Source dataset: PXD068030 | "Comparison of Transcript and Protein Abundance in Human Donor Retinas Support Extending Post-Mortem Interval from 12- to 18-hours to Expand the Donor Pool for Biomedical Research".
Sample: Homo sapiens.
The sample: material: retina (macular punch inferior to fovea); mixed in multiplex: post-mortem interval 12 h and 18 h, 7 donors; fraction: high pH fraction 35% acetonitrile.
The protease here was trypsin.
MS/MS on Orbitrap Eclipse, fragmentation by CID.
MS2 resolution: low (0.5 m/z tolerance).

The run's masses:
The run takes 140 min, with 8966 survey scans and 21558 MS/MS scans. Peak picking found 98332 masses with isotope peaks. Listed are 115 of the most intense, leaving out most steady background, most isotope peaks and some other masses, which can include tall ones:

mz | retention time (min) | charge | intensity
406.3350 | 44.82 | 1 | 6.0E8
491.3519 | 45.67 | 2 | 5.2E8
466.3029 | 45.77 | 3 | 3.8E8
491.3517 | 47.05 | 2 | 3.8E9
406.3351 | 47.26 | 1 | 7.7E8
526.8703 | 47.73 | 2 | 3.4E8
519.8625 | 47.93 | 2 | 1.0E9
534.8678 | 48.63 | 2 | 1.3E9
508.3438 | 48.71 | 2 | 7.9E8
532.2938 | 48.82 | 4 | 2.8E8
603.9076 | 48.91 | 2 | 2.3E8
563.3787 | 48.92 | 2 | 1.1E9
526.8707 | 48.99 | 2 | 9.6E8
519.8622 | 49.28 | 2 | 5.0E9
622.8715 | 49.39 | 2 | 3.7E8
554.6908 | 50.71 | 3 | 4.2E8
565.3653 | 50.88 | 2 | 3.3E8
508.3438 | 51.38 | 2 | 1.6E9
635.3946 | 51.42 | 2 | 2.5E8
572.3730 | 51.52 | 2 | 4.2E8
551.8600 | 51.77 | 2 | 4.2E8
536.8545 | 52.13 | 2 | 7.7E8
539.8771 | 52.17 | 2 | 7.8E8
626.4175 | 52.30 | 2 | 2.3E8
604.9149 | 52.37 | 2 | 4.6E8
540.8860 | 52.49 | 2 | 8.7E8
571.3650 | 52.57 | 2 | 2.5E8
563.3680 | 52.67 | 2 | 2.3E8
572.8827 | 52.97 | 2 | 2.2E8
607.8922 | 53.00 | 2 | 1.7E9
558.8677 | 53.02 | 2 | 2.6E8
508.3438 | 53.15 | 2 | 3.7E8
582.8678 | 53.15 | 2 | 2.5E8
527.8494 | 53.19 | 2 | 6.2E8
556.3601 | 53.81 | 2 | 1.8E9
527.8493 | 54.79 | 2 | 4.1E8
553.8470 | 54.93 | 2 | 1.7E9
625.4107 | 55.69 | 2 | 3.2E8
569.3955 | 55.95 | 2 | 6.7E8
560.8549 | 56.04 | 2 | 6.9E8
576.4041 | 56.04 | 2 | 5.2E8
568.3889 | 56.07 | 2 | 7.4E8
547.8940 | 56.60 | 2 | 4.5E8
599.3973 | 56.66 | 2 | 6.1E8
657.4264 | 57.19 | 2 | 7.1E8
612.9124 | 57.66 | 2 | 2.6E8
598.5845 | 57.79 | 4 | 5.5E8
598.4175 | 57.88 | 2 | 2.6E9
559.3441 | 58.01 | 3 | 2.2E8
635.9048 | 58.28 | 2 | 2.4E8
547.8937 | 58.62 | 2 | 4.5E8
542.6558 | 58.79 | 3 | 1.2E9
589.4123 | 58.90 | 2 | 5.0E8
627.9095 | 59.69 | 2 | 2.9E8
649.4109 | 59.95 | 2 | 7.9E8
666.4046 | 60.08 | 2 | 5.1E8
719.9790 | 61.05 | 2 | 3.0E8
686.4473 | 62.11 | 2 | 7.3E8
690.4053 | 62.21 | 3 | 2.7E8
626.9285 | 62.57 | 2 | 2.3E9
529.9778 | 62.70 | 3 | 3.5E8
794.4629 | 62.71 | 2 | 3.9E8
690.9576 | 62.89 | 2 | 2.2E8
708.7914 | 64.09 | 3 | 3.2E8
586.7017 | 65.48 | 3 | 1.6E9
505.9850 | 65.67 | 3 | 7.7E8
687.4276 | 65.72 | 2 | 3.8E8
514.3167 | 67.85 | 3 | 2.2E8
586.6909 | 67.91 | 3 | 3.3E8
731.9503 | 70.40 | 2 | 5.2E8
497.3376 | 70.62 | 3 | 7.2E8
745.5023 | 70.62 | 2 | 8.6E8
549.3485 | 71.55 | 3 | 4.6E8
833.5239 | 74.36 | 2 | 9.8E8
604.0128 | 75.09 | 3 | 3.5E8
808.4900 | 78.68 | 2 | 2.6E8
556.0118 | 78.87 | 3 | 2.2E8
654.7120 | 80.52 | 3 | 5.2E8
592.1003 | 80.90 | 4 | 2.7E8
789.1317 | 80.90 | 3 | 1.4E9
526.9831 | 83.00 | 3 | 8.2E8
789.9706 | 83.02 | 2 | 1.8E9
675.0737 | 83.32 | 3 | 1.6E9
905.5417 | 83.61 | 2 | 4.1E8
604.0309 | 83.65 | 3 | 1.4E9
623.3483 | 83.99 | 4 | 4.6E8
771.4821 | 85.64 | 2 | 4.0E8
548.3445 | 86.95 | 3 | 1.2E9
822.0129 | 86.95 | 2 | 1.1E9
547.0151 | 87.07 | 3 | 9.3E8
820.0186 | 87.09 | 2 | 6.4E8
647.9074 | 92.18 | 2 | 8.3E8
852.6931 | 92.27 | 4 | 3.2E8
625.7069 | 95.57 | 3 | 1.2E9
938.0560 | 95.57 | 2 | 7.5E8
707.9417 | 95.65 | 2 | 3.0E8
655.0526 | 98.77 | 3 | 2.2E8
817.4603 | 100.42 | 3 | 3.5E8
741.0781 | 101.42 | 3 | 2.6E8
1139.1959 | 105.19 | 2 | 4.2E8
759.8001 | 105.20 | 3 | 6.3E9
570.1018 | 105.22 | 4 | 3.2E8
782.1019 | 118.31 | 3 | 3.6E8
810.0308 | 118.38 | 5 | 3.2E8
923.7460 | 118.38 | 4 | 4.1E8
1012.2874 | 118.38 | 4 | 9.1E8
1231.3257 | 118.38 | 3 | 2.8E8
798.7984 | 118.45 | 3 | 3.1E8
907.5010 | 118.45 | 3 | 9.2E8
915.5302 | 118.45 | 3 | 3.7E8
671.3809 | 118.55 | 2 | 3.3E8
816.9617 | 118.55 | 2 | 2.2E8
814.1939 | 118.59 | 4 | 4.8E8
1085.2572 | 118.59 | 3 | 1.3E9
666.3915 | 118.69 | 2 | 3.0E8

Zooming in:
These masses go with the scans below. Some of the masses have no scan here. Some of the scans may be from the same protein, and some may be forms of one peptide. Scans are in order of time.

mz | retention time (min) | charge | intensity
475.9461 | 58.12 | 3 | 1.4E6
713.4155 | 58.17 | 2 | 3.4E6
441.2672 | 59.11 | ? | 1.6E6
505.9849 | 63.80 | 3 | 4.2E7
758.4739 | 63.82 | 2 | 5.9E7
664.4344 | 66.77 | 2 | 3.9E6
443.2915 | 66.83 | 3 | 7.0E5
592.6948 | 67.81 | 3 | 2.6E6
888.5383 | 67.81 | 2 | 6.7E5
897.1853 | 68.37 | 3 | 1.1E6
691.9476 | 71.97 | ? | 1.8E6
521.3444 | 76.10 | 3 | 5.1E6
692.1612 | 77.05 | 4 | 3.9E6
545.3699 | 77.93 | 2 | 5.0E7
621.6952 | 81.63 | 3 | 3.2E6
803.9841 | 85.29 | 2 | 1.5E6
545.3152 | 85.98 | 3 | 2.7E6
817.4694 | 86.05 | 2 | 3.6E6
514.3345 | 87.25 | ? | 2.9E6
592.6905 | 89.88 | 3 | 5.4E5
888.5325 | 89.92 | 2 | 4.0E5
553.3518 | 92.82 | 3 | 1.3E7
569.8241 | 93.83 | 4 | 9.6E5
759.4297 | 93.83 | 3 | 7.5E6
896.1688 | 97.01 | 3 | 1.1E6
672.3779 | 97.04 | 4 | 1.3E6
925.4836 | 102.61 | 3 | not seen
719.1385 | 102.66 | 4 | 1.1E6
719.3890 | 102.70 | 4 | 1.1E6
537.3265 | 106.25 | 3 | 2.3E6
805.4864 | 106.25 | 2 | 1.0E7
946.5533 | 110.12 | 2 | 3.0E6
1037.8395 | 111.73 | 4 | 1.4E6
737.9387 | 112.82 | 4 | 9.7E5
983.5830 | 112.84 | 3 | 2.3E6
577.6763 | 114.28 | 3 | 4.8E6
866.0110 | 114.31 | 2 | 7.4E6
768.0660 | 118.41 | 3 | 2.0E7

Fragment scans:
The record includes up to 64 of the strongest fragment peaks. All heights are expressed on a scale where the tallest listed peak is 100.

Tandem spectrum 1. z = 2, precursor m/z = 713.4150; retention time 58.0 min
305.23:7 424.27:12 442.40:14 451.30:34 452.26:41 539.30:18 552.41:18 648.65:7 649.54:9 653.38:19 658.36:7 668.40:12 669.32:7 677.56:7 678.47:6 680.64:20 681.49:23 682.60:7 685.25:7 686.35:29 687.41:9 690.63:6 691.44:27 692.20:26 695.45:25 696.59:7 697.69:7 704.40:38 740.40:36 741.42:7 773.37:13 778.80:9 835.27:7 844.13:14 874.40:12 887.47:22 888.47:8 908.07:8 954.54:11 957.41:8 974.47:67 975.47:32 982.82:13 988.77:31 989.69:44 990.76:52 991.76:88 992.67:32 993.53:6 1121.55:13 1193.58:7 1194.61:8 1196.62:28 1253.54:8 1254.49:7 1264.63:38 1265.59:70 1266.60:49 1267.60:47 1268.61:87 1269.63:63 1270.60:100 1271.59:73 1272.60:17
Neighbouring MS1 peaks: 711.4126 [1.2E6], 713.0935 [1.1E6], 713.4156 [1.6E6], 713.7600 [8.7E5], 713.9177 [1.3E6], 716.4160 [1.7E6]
Proposed peptides:
- (tmtpro)-FSFSTTK(tmtpro), 99%
Marked peaks: 424.27 [a(1)], 451.30 [y(1)], 452.26 [b(1)], 539.30 [b(2)], 552.41 [y(2)], 653.38 [y(3)], 658.36 [a(3)], 668.40 [b(3)-H2O], 686.35 [b(3)], 687.41 [b(3) iso1], 704.40 [p-H2O^2], 740.40 [y(4)], 741.42 [y(4) iso1], 773.37 [b(4)], 874.40 [b(5)], 887.47 [y(5)], 888.47 [y(5) iso1], 957.41 [b(6)-H2O or y(6)-NH3], 974.47 [y(6)]

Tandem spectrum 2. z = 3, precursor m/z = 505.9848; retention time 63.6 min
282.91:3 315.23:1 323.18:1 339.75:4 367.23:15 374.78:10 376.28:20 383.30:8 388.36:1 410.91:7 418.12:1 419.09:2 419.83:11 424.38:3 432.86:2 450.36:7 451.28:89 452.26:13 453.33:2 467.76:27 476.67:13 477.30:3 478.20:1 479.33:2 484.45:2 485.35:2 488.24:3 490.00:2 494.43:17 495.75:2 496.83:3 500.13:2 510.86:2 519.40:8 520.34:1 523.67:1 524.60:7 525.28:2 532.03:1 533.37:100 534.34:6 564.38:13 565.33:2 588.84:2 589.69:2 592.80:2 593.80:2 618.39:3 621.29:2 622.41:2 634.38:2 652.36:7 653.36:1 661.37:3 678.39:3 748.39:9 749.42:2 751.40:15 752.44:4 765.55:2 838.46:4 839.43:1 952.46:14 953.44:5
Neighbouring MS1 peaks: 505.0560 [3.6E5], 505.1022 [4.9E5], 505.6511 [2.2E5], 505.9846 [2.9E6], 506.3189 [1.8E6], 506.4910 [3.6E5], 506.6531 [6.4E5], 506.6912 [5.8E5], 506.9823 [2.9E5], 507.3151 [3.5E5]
Proposed peptides:
- (tmtpro)-VFTVSNIK(tmtpro), 98%
Marked peaks: 339.75 [y(3)^2], 367.23 [b(4)-H2O^2], 376.28 [a(1) or b(4)^2], 383.30 [y(4)^2], 419.83 [b(5)^2], 451.28 [y(1)], 452.26 [y(1) iso1], 467.76 [b(6)-H2O^2], 476.67 [b(6)^2], 533.37 [b(7)^2], 564.38 [y(2)], 565.33 [y(2) iso1], 634.38 [b(3)-H2O], 652.36 [b(3)], 653.36 [b(3) iso1], 661.37 [y(3)-NH3], 678.39 [y(3)], 748.39 [y(4)-NH3], 749.42 [y(4)-NH3 iso1], 751.40 [b(4)], 752.44 [b(4) iso1], 838.46 [b(5)], 839.43 [b(5) iso1], 952.46 [b(6)], 953.44 [b(6) iso1]

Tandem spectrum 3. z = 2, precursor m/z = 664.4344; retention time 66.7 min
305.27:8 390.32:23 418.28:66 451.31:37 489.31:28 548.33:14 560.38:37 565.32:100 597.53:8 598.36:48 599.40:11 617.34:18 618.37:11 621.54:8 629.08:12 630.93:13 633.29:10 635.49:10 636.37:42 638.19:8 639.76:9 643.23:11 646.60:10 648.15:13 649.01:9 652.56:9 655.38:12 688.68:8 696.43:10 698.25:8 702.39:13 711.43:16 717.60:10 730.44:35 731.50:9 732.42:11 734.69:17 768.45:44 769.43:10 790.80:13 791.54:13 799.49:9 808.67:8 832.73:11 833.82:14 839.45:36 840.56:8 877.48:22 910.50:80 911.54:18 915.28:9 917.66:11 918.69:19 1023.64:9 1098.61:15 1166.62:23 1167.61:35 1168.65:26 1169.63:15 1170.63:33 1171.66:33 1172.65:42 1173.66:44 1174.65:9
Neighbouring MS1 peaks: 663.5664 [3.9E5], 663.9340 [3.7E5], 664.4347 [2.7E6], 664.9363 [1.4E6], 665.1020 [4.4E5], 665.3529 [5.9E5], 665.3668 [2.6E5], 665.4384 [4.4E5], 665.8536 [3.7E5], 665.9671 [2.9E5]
Proposed peptides:
- (tmtpro)-IAAGIFK(tmtpro), 99%
Marked peaks: 390.32 [a(1)], 418.28 [b(1)], 451.31 [y(1)], 489.31 [b(2)], 560.38 [b(3)], 598.36 [y(2)], 599.40 [y(2) iso1], 617.34 [b(4)], 655.38 [p-H2O^2], 711.43 [y(3)], 730.44 [b(5)], 731.50 [b(5) iso1], 768.45 [y(4)], 769.43 [y(4) iso1], 839.45 [y(5)], 840.56 [y(5) iso1], 877.48 [b(6)], 910.50 [y(6)], 911.54 [y(6) iso1]

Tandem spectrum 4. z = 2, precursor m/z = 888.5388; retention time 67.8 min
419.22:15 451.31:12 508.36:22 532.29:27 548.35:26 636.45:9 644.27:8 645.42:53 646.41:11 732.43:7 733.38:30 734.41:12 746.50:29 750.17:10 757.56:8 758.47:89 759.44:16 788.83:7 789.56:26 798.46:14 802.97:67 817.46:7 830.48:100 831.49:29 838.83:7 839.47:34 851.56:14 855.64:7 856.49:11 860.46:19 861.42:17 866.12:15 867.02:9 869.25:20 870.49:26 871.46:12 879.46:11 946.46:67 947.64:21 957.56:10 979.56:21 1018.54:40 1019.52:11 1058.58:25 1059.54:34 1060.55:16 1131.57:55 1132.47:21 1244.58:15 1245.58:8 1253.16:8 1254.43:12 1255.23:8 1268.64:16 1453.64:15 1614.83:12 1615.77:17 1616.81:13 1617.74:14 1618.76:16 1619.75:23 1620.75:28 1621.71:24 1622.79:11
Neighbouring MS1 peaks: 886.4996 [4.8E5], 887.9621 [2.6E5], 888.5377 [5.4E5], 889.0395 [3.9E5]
Proposed peptides:
- (tmtpro)-NIILMGPPGAGK(tmtpro), 99%
Marked peaks: 419.22 [b(1)], 451.31 [y(1)], 508.36 [y(2)], 532.29 [b(2)], 636.45 [y(4)], 645.42 [b(3)], 646.41 [b(3) iso1], 733.38 [y(5)], 734.41 [y(5) iso1], 758.47 [b(4)], 759.44 [b(4) iso1], 830.48 [y(6)], 831.49 [y(6) iso1], 870.49 [y(7)-NH3], 879.46 [p-H2O^2], 946.46 [b(6)], 947.64 [b(6) iso1], 1018.54 [y(8)], 1019.52 [y(8) iso1], 1131.57 [y(9)], 1132.47 [y(9) iso1], 1244.58 [y(10)], 1245.58 [y(10) iso1], 1268.64 [b(10)]

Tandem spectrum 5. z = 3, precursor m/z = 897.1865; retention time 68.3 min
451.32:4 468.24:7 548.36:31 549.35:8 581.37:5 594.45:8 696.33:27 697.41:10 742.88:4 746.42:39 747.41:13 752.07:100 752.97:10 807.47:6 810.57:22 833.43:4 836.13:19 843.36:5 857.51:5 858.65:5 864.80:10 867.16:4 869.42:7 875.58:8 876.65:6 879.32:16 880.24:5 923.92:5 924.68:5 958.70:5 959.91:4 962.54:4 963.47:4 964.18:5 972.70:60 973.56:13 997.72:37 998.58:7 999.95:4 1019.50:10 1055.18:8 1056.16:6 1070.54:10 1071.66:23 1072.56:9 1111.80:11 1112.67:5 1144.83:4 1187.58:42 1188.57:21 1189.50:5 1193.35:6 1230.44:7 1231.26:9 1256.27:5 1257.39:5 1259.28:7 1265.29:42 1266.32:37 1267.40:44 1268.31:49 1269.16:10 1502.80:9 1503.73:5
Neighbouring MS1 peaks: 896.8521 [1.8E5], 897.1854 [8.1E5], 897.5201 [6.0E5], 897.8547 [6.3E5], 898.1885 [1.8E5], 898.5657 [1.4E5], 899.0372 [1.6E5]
Proposed peptides:
- (tmtpro)-YIDFGGLK(tmtpro)PAGSEPTPK(tmtpro), 99%
Marked peaks: 451.32 [y(1)], 468.24 [b(1)], 548.36 [y(2)], 549.35 [y(2) iso1], 581.37 [b(2)], 594.45 [y(9)^2], 696.33 [b(3)], 697.41 [b(3) iso1], 742.88 [b(8)-H2O^2], 746.42 [y(4)], 747.41 [y(4) iso1], 752.07 [b(8)^2], 810.57 [y(10)^2], 836.13 [b(10)^2], 843.36 [b(4)], 857.51 [y(5)-H2O], 864.80 [b(11)^2], 867.16 [y(11)^2], 875.58 [y(5)], 876.65 [y(5) iso1], 923.92 [y(13)^2], 962.54 [y(6)], 963.47 [b(13)-H2O^2], 972.70 [b(13)^2], 997.72 [y(14)^2], 1019.50 [y(7)], 1055.18 [y(15)^2], 1070.54 [b(7)], 1071.66 [b(15)^2], 1111.80 [y(16)^2], 1187.58 [y(9)], 1188.57 [y(9) iso1], 1502.80 [b(8)], 1503.73 [b(8) iso1]

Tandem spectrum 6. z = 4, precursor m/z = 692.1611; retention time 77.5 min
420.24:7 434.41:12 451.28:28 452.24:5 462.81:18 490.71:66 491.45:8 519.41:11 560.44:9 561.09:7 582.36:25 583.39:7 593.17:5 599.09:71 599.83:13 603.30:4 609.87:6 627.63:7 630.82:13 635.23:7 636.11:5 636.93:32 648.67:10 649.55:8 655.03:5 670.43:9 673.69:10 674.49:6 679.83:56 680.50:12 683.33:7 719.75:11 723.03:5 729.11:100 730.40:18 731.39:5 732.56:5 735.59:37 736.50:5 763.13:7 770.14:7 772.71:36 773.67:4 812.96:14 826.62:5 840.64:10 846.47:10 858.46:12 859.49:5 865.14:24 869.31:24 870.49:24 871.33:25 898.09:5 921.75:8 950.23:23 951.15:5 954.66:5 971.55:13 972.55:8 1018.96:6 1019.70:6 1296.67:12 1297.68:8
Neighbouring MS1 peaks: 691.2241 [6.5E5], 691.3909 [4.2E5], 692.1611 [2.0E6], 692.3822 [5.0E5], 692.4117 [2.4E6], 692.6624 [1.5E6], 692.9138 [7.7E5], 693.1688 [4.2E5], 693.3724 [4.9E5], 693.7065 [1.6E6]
Proposed peptides:
- (tmtpro)-IAPSGHGLK(tmtpro)PLDIEFMK(tmtpro), 99%
Marked peaks: 434.41 [b(6)^2], 451.28 [y(1)], 452.24 [y(1) iso1], 462.81 [b(7)^2], 490.71 [b(9)^3], 519.41 [b(8)^2], 582.36 [y(2)], 583.39 [y(2) iso1], 599.09 [b(12)^3], 636.93 [b(13)^3], 648.67 [y(8)^2], 679.83 [b(14)^3 or y(12)^3], 729.11 [b(15)^3], 730.40 [b(5)], 731.39 [b(5) iso1], 735.59 [b(9)^2], 772.71 [b(16)^3], 840.64 [b(11)^2], 858.46 [y(4)], 859.49 [y(4) iso1], 865.14 [y(9)^2], 898.09 [b(12)^2], 921.75 [y(10)^2], 950.23 [y(11)^2], 954.66 [b(13)^2], 971.55 [y(5)], 972.55 [y(5) iso1], 1296.67 [y(8)], 1297.68 [y(8) iso1]

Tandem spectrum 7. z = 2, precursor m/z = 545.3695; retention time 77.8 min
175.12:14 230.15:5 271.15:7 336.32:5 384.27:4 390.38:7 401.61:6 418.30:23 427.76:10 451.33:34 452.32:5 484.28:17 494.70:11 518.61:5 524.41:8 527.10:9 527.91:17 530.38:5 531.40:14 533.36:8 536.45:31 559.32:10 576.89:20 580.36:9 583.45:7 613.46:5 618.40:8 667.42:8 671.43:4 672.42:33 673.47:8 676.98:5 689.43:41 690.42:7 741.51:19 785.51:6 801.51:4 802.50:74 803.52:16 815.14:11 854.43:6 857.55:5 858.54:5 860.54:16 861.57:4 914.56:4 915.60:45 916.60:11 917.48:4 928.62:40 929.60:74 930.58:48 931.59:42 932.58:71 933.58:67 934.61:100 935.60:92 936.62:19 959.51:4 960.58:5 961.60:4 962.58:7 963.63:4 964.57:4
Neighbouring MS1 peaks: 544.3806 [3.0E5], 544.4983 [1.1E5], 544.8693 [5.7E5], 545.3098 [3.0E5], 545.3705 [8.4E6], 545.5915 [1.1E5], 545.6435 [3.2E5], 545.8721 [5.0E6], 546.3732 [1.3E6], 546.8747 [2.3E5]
Proposed peptides:
- (tmtpro)-LLSALIR, 70%
- (tmtpro)-LLSAILR, 20%
The I/L forms fit the peaks equally well.
Marked peaks (first sequence): 175.12 [y(1)], 384.27 [y(3)-NH3], 390.38 [a(1)], 418.30 [b(1)], 531.40 [b(2)], 536.45 [p-H2O^2], 559.32 [y(5)], 618.40 [b(3)], 671.43 [b(4)-H2O], 672.42 [y(6)], 673.47 [y(6) iso1], 689.43 [b(4)], 690.42 [b(4) iso1], 802.50 [b(5)], 803.52 [b(5) iso1], 915.60 [b(6)], 916.60 [b(6) iso1]

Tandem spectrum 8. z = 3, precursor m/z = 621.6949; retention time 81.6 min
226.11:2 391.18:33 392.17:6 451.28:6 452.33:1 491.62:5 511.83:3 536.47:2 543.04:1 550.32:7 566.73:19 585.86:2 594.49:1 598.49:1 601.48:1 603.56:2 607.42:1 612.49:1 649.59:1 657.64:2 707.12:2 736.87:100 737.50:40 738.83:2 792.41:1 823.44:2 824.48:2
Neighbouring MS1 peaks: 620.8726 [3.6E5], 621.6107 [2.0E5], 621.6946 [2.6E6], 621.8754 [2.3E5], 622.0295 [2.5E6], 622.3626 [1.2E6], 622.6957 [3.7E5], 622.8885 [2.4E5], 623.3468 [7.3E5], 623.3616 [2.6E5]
Proposed peptides:
- (tmtpro)-TC(cam)LITFK(tmtpro)PGAF, 55%
Marked peaks: 391.18 [y(4)], 392.17 [y(4) iso1], 511.83 [b(6)-H2O^2], 566.73 [b(10)^3 or b(2)], 736.87 [b(7)^2]

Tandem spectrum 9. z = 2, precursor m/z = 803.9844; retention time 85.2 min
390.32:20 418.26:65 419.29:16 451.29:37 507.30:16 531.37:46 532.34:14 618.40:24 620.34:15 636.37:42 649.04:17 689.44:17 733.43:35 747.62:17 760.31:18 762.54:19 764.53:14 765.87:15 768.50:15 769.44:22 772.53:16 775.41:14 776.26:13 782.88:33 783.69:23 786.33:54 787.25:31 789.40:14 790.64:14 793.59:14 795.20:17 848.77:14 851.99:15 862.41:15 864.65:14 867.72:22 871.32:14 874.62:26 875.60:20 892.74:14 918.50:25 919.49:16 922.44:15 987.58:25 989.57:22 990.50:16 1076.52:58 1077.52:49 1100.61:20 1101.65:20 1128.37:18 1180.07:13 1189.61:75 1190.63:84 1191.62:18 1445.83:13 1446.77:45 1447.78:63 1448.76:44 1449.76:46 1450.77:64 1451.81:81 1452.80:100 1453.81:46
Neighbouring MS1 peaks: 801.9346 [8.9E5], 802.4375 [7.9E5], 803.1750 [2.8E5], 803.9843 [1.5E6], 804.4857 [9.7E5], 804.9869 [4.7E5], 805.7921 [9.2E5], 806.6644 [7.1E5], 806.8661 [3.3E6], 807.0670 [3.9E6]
Proposed peptides:
- (tmtpro)-LLSAGQLLFQGR, 99%
Marked peaks: 390.32 [a(1)], 418.26 [b(1)], 419.29 [b(1) iso1], 507.30 [y(4)], 531.37 [b(2)], 532.34 [b(2) iso1], 618.40 [b(3)], 620.34 [y(5)], 689.44 [b(4)], 733.43 [y(6)], 795.20 [p-H2O^2], 874.62 [b(6)], 918.50 [y(8)], 919.49 [y(8) iso1], 987.58 [b(7)], 989.57 [y(9)], 990.50 [y(9) iso1], 1076.52 [y(10)], 1077.52 [y(10) iso1], 1100.61 [b(8)], 1189.61 [y(11)]

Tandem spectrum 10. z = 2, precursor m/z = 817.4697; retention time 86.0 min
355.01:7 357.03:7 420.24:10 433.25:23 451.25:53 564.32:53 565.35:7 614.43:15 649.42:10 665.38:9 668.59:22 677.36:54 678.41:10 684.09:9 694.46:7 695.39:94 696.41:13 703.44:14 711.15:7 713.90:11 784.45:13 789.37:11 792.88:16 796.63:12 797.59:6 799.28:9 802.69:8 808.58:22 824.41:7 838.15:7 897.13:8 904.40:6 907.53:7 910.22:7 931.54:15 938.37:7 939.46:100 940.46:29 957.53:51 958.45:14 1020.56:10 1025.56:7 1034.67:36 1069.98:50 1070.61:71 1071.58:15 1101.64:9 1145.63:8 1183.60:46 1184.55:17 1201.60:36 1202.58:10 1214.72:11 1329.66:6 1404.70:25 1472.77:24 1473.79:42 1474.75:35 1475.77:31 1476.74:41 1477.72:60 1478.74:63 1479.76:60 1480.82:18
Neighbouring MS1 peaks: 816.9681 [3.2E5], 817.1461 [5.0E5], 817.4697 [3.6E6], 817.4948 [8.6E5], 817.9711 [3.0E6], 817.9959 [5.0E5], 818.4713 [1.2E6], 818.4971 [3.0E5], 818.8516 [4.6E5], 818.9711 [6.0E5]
Proposed peptides:
- (tmtpro)-QMIFDMLK(tmtpro), 99%
Marked peaks: 433.25 [b(1)], 451.25 [y(1)], 564.32 [b(2) or y(2)], 649.42 [a(3)], 677.36 [b(3)], 695.39 [y(3)], 696.41 [y(3) iso1], 808.58 [p-H2O^2], 824.41 [b(4)], 939.46 [b(5)], 957.53 [y(5)], 958.45 [y(5) iso1], 1070.61 [y(6)], 1071.58 [y(6) iso1], 1183.60 [b(7)], 1184.55 [b(7) iso1], 1201.60 [y(7)], 1202.58 [y(7) iso1]

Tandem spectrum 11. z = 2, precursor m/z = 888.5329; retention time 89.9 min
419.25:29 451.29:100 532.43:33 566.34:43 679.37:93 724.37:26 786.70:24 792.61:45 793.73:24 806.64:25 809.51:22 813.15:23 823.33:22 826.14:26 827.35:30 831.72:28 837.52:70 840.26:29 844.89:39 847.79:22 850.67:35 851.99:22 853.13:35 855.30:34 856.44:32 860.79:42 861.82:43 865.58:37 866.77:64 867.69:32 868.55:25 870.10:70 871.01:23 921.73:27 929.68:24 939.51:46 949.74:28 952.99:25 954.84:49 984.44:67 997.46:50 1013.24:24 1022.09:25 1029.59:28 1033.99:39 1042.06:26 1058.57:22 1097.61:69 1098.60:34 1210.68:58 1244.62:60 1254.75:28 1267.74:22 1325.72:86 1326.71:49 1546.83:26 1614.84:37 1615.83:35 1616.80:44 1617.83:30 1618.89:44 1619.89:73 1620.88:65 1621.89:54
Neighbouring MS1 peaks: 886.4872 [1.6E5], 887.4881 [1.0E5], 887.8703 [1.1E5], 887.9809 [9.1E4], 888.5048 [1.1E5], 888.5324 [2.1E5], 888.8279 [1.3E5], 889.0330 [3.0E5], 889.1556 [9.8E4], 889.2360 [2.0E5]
Proposed peptides:
- (tmtpro)-GFTNLFILDK(tmtpro), 99%
Marked peaks: 451.29 [y(1)], 566.34 [y(2)], 679.37 [y(3)], 724.37 [b(4)], 792.61 [y(4)], 793.73 [y(4) iso1], 809.51 [a(5)], 837.52 [b(5)], 939.51 [y(5)], 984.44 [b(6)], 1097.61 [b(7)], 1098.60 [b(7) iso1], 1210.68 [b(8)], 1267.74 [y(8)], 1325.72 [b(9)], 1326.71 [b(9) iso1]

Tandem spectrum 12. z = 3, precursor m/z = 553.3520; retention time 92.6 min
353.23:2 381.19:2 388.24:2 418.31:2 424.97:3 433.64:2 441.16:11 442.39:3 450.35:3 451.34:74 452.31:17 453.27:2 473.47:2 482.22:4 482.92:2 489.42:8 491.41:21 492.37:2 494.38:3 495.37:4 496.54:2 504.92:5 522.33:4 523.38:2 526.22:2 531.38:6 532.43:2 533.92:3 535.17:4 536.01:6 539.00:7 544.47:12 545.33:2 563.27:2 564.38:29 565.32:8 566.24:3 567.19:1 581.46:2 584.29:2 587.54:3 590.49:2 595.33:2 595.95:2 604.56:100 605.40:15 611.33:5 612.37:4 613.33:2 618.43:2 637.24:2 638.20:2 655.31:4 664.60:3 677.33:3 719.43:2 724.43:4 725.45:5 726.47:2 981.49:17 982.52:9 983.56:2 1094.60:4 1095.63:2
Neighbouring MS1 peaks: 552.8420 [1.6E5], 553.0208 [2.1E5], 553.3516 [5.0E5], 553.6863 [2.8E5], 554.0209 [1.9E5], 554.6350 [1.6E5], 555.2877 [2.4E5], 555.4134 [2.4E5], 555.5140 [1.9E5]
Proposed peptides:
- (tmtpro)-LLSTFDLIK(tmtpro), 99%
Marked peaks: 451.34 [y(1)], 452.31 [y(1) iso1], 482.22 [b(6)-H2O^2], 491.41 [b(6)^2], 531.38 [b(2)], 532.43 [b(2) iso1], 564.38 [y(2)], 565.32 [y(2) iso1], 595.33 [b(8)-H2O^2], 604.56 [b(8)^2], 719.43 [b(4)], 981.49 [b(6)], 982.52 [b(6) iso1], 1094.60 [b(7)], 1095.63 [b(7) iso1]

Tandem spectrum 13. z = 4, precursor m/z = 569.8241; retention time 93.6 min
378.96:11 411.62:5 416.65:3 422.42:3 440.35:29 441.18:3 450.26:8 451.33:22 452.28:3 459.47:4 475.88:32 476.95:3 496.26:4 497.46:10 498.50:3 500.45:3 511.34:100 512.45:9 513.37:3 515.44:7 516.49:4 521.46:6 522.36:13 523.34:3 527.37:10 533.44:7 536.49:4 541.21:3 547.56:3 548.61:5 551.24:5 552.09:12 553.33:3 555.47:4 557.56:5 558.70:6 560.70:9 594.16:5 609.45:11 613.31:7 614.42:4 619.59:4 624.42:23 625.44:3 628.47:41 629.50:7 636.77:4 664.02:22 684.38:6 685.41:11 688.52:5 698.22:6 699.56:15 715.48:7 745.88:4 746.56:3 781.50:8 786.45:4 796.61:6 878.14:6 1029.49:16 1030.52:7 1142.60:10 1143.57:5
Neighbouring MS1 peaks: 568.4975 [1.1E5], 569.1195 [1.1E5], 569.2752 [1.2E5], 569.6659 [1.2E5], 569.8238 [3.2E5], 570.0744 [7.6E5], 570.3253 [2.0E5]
Proposed peptides:
- IAALQAFADQLIAAGHYAK(tmtpro), 99%
Marked peaks: 440.35 [y(5)^2], 451.33 [y(1)], 452.28 [y(1) iso1], 475.88 [y(6)^2], 497.46 [b(5)], 498.50 [b(5) iso1], 511.34 [y(7)^2], 522.36 [y(2)], 523.34 [y(2) iso1], 624.42 [y(9)^2], 628.47 [b(12)^2], 664.02 [b(13)^2], 685.41 [y(3)], 688.52 [y(10)^2], 699.56 [b(14)^2], 715.48 [b(7)], 745.88 [y(11)^2], 781.50 [y(12)^2], 786.45 [b(8)], 796.61 [b(16)^2], 878.14 [b(17)^2], 1029.49 [b(10)], 1030.52 [b(10) iso1], 1142.60 [b(11)], 1143.57 [b(11) iso1]

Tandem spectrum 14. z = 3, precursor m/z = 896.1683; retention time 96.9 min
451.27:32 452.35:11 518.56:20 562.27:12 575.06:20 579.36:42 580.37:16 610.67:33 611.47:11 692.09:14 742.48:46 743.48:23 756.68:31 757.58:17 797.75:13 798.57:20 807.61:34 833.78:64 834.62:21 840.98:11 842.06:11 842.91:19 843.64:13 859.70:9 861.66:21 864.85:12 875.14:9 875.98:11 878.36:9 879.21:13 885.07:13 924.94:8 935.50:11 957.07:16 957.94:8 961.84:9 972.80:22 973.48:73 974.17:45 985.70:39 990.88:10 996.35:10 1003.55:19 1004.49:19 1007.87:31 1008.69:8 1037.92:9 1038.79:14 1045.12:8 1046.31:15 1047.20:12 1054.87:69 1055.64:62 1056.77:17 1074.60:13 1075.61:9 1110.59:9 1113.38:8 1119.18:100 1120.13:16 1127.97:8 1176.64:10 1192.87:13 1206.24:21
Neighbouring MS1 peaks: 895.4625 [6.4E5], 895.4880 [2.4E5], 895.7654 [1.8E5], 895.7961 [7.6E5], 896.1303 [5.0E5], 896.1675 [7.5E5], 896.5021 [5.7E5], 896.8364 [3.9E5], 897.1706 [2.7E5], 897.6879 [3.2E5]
Proposed peptides:
- (tmtpro)-HAPGLIAALAYETANFYQK(tmtpro), 99%
Marked peaks: 451.27 [y(1)], 452.35 [y(1) iso1], 518.56 [b(8)^2], 575.06 [b(9)^2], 579.36 [y(2)], 580.37 [y(2) iso1], 610.67 [b(10)^2], 692.09 [b(11)^2], 742.48 [y(3)], 743.48 [y(3) iso1], 756.68 [b(12)^2], 973.48 [b(16)^2], 1003.55 [y(5)], 1054.87 [b(17)^2], 1074.60 [y(6)], 1075.61 [y(6) iso1]

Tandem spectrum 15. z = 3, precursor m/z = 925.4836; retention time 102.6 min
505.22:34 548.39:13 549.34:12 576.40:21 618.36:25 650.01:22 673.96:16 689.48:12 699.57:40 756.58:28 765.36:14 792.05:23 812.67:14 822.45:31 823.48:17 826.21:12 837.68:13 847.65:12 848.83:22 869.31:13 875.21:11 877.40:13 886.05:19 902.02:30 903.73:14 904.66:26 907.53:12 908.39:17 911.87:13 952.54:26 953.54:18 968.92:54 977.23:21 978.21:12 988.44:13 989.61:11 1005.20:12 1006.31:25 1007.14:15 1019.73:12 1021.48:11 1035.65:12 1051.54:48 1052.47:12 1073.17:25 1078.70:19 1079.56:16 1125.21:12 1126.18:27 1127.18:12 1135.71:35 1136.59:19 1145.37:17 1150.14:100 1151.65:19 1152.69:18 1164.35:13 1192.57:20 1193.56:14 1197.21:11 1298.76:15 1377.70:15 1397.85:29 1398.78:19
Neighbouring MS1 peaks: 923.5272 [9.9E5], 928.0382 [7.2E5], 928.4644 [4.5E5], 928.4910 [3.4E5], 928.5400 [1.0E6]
Proposed peptides:
- (tmtpro)-LELYSQLFVGGAGGQQGFLGC(cam)IR, 90%
Marked peaks: 505.22 [y(4)], 618.36 [y(5)], 689.48 [y(14)^2], 699.57 [b(9)^2], 756.58 [b(11)^2], 765.36 [y(6)], 792.05 [b(12)^2], 812.67 [y(16)^2], 822.45 [y(7)], 869.31 [y(17)^2], 977.23 [b(16)^2], 1078.70 [y(9)], 1079.56 [y(9) iso1], 1135.71 [b(19)^2 or y(10)], 1151.65 [b(7)], 1164.35 [b(20)^2], 1192.57 [y(11)], 1193.56 [y(11) iso1], 1298.76 [b(8)], 1377.70 [y(14)], 1397.85 [b(9)], 1398.78 [b(9) iso1]

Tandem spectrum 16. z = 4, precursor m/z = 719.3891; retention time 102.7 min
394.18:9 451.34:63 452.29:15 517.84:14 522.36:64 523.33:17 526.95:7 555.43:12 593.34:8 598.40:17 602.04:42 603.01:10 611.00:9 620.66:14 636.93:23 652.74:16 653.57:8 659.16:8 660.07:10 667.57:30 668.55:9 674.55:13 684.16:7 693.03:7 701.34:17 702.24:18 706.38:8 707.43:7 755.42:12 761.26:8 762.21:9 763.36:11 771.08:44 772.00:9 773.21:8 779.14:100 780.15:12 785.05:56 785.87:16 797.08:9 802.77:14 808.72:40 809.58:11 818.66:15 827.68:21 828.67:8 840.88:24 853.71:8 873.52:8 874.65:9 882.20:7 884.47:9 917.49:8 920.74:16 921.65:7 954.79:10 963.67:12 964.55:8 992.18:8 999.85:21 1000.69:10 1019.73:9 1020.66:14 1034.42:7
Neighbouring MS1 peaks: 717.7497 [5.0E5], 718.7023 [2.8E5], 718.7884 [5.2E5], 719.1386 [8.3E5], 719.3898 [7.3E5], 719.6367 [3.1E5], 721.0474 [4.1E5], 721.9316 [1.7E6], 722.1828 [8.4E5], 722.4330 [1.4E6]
Proposed peptides:
- (tmtpro)-VMNNLGTWIDWQYLQNAAK(tmtpro) at M+1, 99%
Marked peaks: 451.34 [y(1)], 452.29 [y(1) iso1], 522.36 [y(2)], 523.33 [y(2) iso1], 593.34 [y(3)], 667.57 [b(9)^2], 763.36 [b(4)], 771.08 [y(10)^2], 827.68 [y(11)^2], 882.20 [b(12)^2], 920.74 [y(12)^2], 963.67 [b(13)^2], 999.85 [y(14)^2], 1034.42 [b(7)]

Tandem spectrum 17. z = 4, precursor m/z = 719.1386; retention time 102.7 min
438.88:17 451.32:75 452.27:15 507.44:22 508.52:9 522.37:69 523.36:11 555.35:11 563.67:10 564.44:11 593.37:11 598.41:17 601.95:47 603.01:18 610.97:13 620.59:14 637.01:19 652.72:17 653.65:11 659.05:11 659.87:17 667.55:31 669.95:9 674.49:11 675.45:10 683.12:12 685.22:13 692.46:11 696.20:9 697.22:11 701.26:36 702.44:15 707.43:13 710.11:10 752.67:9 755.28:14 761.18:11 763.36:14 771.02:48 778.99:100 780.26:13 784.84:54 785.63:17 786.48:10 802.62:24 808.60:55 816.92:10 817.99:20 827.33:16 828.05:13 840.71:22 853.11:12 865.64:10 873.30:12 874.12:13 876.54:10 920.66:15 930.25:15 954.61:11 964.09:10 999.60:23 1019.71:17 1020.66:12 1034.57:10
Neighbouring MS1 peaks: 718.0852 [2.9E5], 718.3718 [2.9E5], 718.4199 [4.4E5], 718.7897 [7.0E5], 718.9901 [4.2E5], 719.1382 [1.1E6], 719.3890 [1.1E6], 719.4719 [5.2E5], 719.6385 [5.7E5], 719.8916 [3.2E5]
Proposed peptides:
- (tmtpro)-VMNNLGTWIDWQYLQNAAK(tmtpro), 99%
Marked peaks: 451.32 [y(1)], 452.27 [y(1) iso1], 522.37 [y(2)], 523.36 [y(2) iso1], 593.37 [y(3)], 667.55 [b(9)^2], 707.43 [y(4)], 763.36 [b(4)], 771.02 [y(10)^2], 817.99 [b(11)^2], 876.54 [b(5)], 920.66 [y(12)^2], 999.60 [y(14)^2], 1034.57 [b(7)]

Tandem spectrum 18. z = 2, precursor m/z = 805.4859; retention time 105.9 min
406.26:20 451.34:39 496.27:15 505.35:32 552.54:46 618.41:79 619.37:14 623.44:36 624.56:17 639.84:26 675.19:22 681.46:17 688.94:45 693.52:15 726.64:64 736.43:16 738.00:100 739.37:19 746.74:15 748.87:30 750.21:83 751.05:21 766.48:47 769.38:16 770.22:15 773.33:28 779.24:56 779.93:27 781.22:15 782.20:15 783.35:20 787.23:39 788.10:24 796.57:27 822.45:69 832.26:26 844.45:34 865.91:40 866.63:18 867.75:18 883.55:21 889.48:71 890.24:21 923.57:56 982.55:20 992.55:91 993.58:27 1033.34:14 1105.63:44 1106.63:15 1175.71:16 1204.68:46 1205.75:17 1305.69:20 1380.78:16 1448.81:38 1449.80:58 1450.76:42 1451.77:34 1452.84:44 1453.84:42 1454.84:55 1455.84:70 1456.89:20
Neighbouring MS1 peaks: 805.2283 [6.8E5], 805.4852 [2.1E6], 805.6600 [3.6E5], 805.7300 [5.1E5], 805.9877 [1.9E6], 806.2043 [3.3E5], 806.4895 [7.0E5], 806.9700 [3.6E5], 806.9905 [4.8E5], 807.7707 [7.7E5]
Proposed peptides:
- (tmtpro)-TVLPEFLAFLR, 99%
Marked peaks: 406.26 [b(1)], 505.35 [b(2)], 618.41 [b(3)], 619.37 [y(5)], 766.48 [y(6)], 796.57 [p-H2O^2], 844.45 [b(5)], 992.55 [y(8)], 993.58 [y(8) iso1], 1105.63 [y(9)], 1106.63 [y(9) iso1], 1175.71 [b(8)], 1204.68 [y(10)], 1205.75 [y(10) iso1]

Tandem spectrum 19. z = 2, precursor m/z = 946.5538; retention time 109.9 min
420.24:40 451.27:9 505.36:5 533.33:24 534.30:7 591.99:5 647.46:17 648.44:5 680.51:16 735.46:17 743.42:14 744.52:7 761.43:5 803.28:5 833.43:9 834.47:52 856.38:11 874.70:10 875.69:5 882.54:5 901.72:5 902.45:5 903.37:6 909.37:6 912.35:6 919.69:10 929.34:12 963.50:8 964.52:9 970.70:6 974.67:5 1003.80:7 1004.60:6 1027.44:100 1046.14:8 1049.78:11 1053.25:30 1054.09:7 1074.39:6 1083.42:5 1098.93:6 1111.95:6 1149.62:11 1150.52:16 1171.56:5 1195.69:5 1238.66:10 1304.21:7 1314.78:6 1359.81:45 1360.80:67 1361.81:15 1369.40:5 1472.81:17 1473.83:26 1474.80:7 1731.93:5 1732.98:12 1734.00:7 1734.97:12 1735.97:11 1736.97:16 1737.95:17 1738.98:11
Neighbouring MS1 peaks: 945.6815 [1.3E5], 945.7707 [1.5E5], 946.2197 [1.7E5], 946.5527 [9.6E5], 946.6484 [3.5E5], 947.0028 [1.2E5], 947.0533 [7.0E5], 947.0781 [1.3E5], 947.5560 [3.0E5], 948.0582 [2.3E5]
Proposed peptides:
- (tmtpro)-DIPIWGTLIQYIR, 50%
Marked peaks: 420.24 [b(1)], 451.27 [y(3)], 505.36 [a(2)], 533.33 [b(2)], 534.30 [b(2) iso1], 680.51 [y(11)^2], 743.42 [b(4)], 744.52 [b(4) iso1], 963.50 [y(8)], 1149.62 [y(9)], 1359.81 [y(11)], 1472.81 [y(12)]

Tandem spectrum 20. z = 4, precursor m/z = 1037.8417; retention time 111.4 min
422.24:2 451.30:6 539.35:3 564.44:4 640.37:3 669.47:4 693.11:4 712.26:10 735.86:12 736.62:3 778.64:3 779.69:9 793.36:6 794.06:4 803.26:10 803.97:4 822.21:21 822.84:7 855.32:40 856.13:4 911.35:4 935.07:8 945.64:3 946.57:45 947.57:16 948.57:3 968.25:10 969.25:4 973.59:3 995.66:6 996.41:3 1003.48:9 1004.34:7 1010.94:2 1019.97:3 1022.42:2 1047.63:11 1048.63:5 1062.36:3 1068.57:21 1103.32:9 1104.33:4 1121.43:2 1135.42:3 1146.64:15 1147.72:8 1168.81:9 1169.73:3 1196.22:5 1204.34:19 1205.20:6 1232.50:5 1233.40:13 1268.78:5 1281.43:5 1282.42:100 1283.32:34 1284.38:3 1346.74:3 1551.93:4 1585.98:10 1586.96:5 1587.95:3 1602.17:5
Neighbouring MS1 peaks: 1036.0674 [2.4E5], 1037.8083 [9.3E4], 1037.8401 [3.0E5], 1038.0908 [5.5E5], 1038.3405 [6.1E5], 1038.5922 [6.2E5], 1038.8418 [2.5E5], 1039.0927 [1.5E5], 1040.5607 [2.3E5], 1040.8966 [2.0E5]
Proposed peptides:
- (tmtpro)-LLLADEN(deam)GHVGGLNLLAAGAMAGVPAASLVTPADVIK(tmtpro), 65%
- (tmtpro)-LLLADENGHVGGLN(deam)LLAAGAMAGVPAASLVTPADVIK(tmtpro), 20%
Too few site-determining ions to place the modification firmly.
Marked peaks (first sequence): 451.30 [y(1)], 564.44 [y(2)], 778.64 [y(4)], 855.32 [b(14)^2], 946.57 [y(6)], 947.57 [y(6) iso1], 968.25 [b(16)^2], 1003.48 [b(17)^2], 1047.63 [y(7)], 1048.63 [y(7) iso1], 1103.32 [b(20)^2], 1146.64 [y(8)], 1147.72 [y(8) iso1], 1168.81 [b(21)^2], 1204.34 [b(22)^2], 1282.42 [b(24)^2], 1346.74 [y(10)], 1585.98 [y(13)], 1586.96 [y(13) iso1], 1602.17 [b(31)^2]

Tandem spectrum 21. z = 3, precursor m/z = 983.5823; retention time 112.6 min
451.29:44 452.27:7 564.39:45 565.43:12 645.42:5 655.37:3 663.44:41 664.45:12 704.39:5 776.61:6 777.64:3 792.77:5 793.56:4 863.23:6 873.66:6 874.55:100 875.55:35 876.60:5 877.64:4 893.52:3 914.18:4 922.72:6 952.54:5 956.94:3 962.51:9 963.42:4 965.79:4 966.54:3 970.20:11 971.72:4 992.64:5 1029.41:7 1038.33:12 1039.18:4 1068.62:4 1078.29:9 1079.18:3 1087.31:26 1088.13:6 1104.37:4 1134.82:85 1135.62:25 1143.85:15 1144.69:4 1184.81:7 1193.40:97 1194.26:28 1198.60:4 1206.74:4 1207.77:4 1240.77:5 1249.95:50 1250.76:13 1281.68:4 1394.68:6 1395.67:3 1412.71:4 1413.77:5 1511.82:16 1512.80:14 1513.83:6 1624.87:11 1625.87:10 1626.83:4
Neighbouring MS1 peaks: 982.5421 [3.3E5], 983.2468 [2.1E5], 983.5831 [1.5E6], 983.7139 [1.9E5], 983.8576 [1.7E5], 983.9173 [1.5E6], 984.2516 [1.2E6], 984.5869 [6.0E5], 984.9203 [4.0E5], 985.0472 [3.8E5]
Proposed peptides:
- (tmtpro)-NALTGLPPGLFQASATLDTLVLK(tmtpro), 99%
Marked peaks: 451.29 [y(1)], 452.27 [y(1) iso1], 564.39 [y(2)], 565.43 [y(2) iso1], 645.42 [y(3)-H2O], 663.44 [y(3)], 664.45 [y(3) iso1], 704.39 [b(4)], 776.61 [y(4)], 777.64 [y(4) iso1], 874.55 [b(6)], 875.55 [b(6) iso1], 922.72 [b(16)^2], 970.20 [b(17)-H2O^2], 971.72 [b(7)], 992.64 [y(6)], 1038.33 [y(17)^2], 1068.62 [b(8)], 1078.29 [b(19)-H2O^2], 1087.31 [b(19)^2], 1134.82 [b(20)-H2O^2], 1143.85 [b(20)^2], 1193.40 [b(21)^2], 1206.74 [y(8)], 1207.77 [y(8) iso1], 1240.77 [b(22)-H2O^2], 1249.95 [b(22)^2]

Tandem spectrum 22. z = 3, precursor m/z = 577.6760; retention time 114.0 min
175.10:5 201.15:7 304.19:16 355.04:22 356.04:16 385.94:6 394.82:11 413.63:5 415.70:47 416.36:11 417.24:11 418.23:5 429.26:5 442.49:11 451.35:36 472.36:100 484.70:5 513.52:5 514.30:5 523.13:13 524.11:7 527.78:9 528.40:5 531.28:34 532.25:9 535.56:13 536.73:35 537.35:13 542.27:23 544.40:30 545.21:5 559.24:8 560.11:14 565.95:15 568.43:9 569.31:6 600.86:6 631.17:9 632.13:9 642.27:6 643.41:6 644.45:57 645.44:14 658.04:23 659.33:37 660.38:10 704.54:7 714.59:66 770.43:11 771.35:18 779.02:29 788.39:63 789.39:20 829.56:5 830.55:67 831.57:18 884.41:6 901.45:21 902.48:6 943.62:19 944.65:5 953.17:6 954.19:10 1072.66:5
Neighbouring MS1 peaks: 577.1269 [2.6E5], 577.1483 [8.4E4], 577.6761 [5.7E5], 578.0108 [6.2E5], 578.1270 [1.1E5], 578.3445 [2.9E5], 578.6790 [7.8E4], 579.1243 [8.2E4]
Proposed peptides:
- (tmtpro)-LLLWLEQNLER, 99%
Marked peaks: 175.10 [y(1)], 304.19 [y(2)], 394.82 [y(6)^2], 417.24 [y(3)], 451.35 [y(7)^2], 472.36 [b(5)^2], 527.78 [b(6)-H2O^2], 531.28 [y(4)], 532.25 [y(4) iso1], 536.73 [b(6)^2], 544.40 [y(8)^2], 642.27 [y(5)-NH3], 644.45 [b(3)], 645.44 [b(3) iso1], 658.04 [b(8)^2], 659.33 [y(5)], 660.38 [y(5) iso1], 714.59 [b(9)^2], 771.35 [y(6)-NH3], 779.02 [b(10)^2], 788.39 [y(6)], 789.39 [y(6) iso1], 830.55 [b(4)], 831.57 [b(4) iso1], 884.41 [y(7)-NH3], 901.45 [y(7)], 902.48 [y(7) iso1], 943.62 [b(5)], 944.65 [b(5) iso1], 1072.66 [b(6)]

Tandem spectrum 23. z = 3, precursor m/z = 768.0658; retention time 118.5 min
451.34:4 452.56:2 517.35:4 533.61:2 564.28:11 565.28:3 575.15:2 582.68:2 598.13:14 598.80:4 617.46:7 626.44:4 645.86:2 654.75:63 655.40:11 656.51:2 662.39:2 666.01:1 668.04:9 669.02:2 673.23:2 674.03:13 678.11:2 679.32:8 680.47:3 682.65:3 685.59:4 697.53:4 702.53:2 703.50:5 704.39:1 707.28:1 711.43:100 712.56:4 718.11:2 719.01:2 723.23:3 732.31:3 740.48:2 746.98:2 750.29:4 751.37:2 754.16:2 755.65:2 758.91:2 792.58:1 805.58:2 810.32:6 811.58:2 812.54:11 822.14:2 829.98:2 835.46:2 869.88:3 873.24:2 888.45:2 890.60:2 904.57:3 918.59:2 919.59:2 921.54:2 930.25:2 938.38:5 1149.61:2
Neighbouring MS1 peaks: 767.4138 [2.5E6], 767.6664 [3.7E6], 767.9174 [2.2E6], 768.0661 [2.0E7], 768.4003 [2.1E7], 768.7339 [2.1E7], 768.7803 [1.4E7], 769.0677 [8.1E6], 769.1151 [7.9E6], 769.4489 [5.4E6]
Proposed peptides:
- (tmtpro)-LLM(ox)LIEMSLQMDPEYR, 50%
- (tmtpro)-LLMLIEM(ox)SLQMDPEYR, 40%
Too few site-determining ions to place the modification firmly.
Marked peaks (first sequence): 564.28 [y(4)], 565.28 [y(4) iso1], 674.03 [b(9)-H2O^2], 679.32 [y(5)], 680.47 [y(5) iso1], 810.32 [y(6)], 812.54 [b(11)^2], 904.57 [b(5)], 918.59 [b(13)^2], 938.38 [y(7)]

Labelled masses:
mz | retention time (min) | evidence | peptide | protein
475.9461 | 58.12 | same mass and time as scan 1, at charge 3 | (tmtpro)-FSFSTTK(tmtpro) | CNTNAP2
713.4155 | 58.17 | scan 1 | (tmtpro)-FSFSTTK(tmtpro) | CNTNAP2
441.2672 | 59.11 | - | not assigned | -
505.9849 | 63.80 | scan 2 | (tmtpro)-VFTVSNIK(tmtpro) | SV2B
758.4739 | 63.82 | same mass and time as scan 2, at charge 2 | (tmtpro)-VFTVSNIK(tmtpro) | SV2B
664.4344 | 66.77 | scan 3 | (tmtpro)-IAAGIFK(tmtpro) | BROX
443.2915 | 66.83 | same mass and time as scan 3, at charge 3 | (tmtpro)-IAAGIFK(tmtpro) | BROX
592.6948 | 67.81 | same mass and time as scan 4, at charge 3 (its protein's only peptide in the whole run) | (tmtpro)-NIILMGPPGAGK(tmtpro) | THNSL1 (rests on one peptide)
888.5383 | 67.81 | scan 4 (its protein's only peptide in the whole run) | (tmtpro)-NIILMGPPGAGK(tmtpro) | THNSL1 (rests on one peptide)
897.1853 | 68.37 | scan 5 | (tmtpro)-YIDFGGLK(tmtpro)PAGSEPTPK(tmtpro) | SLC25A12
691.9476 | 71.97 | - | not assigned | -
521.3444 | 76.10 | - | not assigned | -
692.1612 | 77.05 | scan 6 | (tmtpro)-IAPSGHGLK(tmtpro)PLDIEFMK(tmtpro) | SEPTIN7
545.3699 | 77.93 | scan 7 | (tmtpro)-LLSALIR (I or L uncertain) | RAP1GDS1 (or a close relative)
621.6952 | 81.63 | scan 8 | (tmtpro)-TC(cam)LITFK(tmtpro)PGAF (uncertain) | LPCAT1, if the peptide is right
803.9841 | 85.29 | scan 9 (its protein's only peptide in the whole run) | (tmtpro)-LLSAGQLLFQGR | MPV17L2 (rests on one peptide)
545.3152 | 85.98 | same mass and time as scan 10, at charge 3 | (tmtpro)-QMIFDMLK(tmtpro) | CNGB1
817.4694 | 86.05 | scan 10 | (tmtpro)-QMIFDMLK(tmtpro) | CNGB1
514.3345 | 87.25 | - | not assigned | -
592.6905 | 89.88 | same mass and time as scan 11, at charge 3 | (tmtpro)-GFTNLFILDK(tmtpro) | CNGB1
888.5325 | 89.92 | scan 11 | (tmtpro)-GFTNLFILDK(tmtpro) | CNGB1
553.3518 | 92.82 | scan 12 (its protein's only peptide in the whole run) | (tmtpro)-LLSTFDLIK(tmtpro) | SLC27A6 (rests on one peptide)
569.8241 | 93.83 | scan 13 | IAALQAFADQLIAAGHYAK(tmtpro) | SPTAN1
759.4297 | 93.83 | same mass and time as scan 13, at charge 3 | IAALQAFADQLIAAGHYAK(tmtpro) | SPTAN1
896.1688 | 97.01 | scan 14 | (tmtpro)-HAPGLIAALAYETANFYQK(tmtpro) | BROX
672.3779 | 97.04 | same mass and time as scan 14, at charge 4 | (tmtpro)-HAPGLIAALAYETANFYQK(tmtpro) | BROX
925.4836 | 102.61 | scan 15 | (tmtpro)-LELYSQLFVGGAGGQQGFLGC(cam)IR | CNTNAP2
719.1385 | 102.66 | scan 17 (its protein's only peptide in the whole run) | (tmtpro)-VMNNLGTWIDWQYLQNAAK(tmtpro) | ARIH2 (rests on one peptide)
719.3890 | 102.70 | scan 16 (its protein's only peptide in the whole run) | (tmtpro)-VMNNLGTWIDWQYLQNAAK(tmtpro) at M+1 | ARIH2 (rests on one peptide)
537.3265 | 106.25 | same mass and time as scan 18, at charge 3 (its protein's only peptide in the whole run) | (tmtpro)-TVLPEFLAFLR | CTBP2 (rests on one peptide)
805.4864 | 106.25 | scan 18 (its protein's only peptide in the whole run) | (tmtpro)-TVLPEFLAFLR | CTBP2 (rests on one peptide)
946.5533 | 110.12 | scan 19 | (tmtpro)-DIPIWGTLIQYIR (only a guess) | LPCAT1, if the peptide is right
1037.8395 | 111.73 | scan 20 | (tmtpro)-LLLADEN(deam)GHVGGLNLLAAGAMAGVPAASLVTPADVIK(tmtpro) (site uncertain) | SLC25A12
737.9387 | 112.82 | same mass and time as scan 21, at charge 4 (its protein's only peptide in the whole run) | (tmtpro)-NALTGLPPGLFQASATLDTLVLK(tmtpro) | LRG1 (rests on one peptide)
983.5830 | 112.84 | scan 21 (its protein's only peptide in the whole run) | (tmtpro)-NALTGLPPGLFQASATLDTLVLK(tmtpro) | LRG1 (rests on one peptide)
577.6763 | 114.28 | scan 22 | (tmtpro)-LLLWLEQNLER | CNGB1
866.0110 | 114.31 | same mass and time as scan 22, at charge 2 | (tmtpro)-LLLWLEQNLER | CNGB1
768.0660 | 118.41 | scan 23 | (tmtpro)-LLM(ox)LIEMSLQMDPEYR (site uncertain) | NSF

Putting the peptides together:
- Scans 1 and 15: 2 peptides of Contactin-associated protein-like 2 (CNTNAP2, Q9UHC6). These scans cover residues 916-938 and 1053-1059 of its 1331 residues.
- Scans 3 and 14: 2 peptides of BRO1 domain-containing protein BROX (BROX, Q5VW32). These scans cover residues 149-155 and 204-222 of its 411 residues.
- Scans 5 and 20: 2 peptides of Electrogenic aspartate/glutamate antiporter SLC25A12, mitochondrial (SLC25A12, O75746). These scans cover residues 507-543 and 606-622 of its 678 residues.
- Scans 10, 11 and 22: 3 peptides of Cyclic nucleotide-gated channel beta-1 (CNGB1, Q14028). These scans cover residues 158-168, 969-976 and 1050-1059 of its 1251 residues.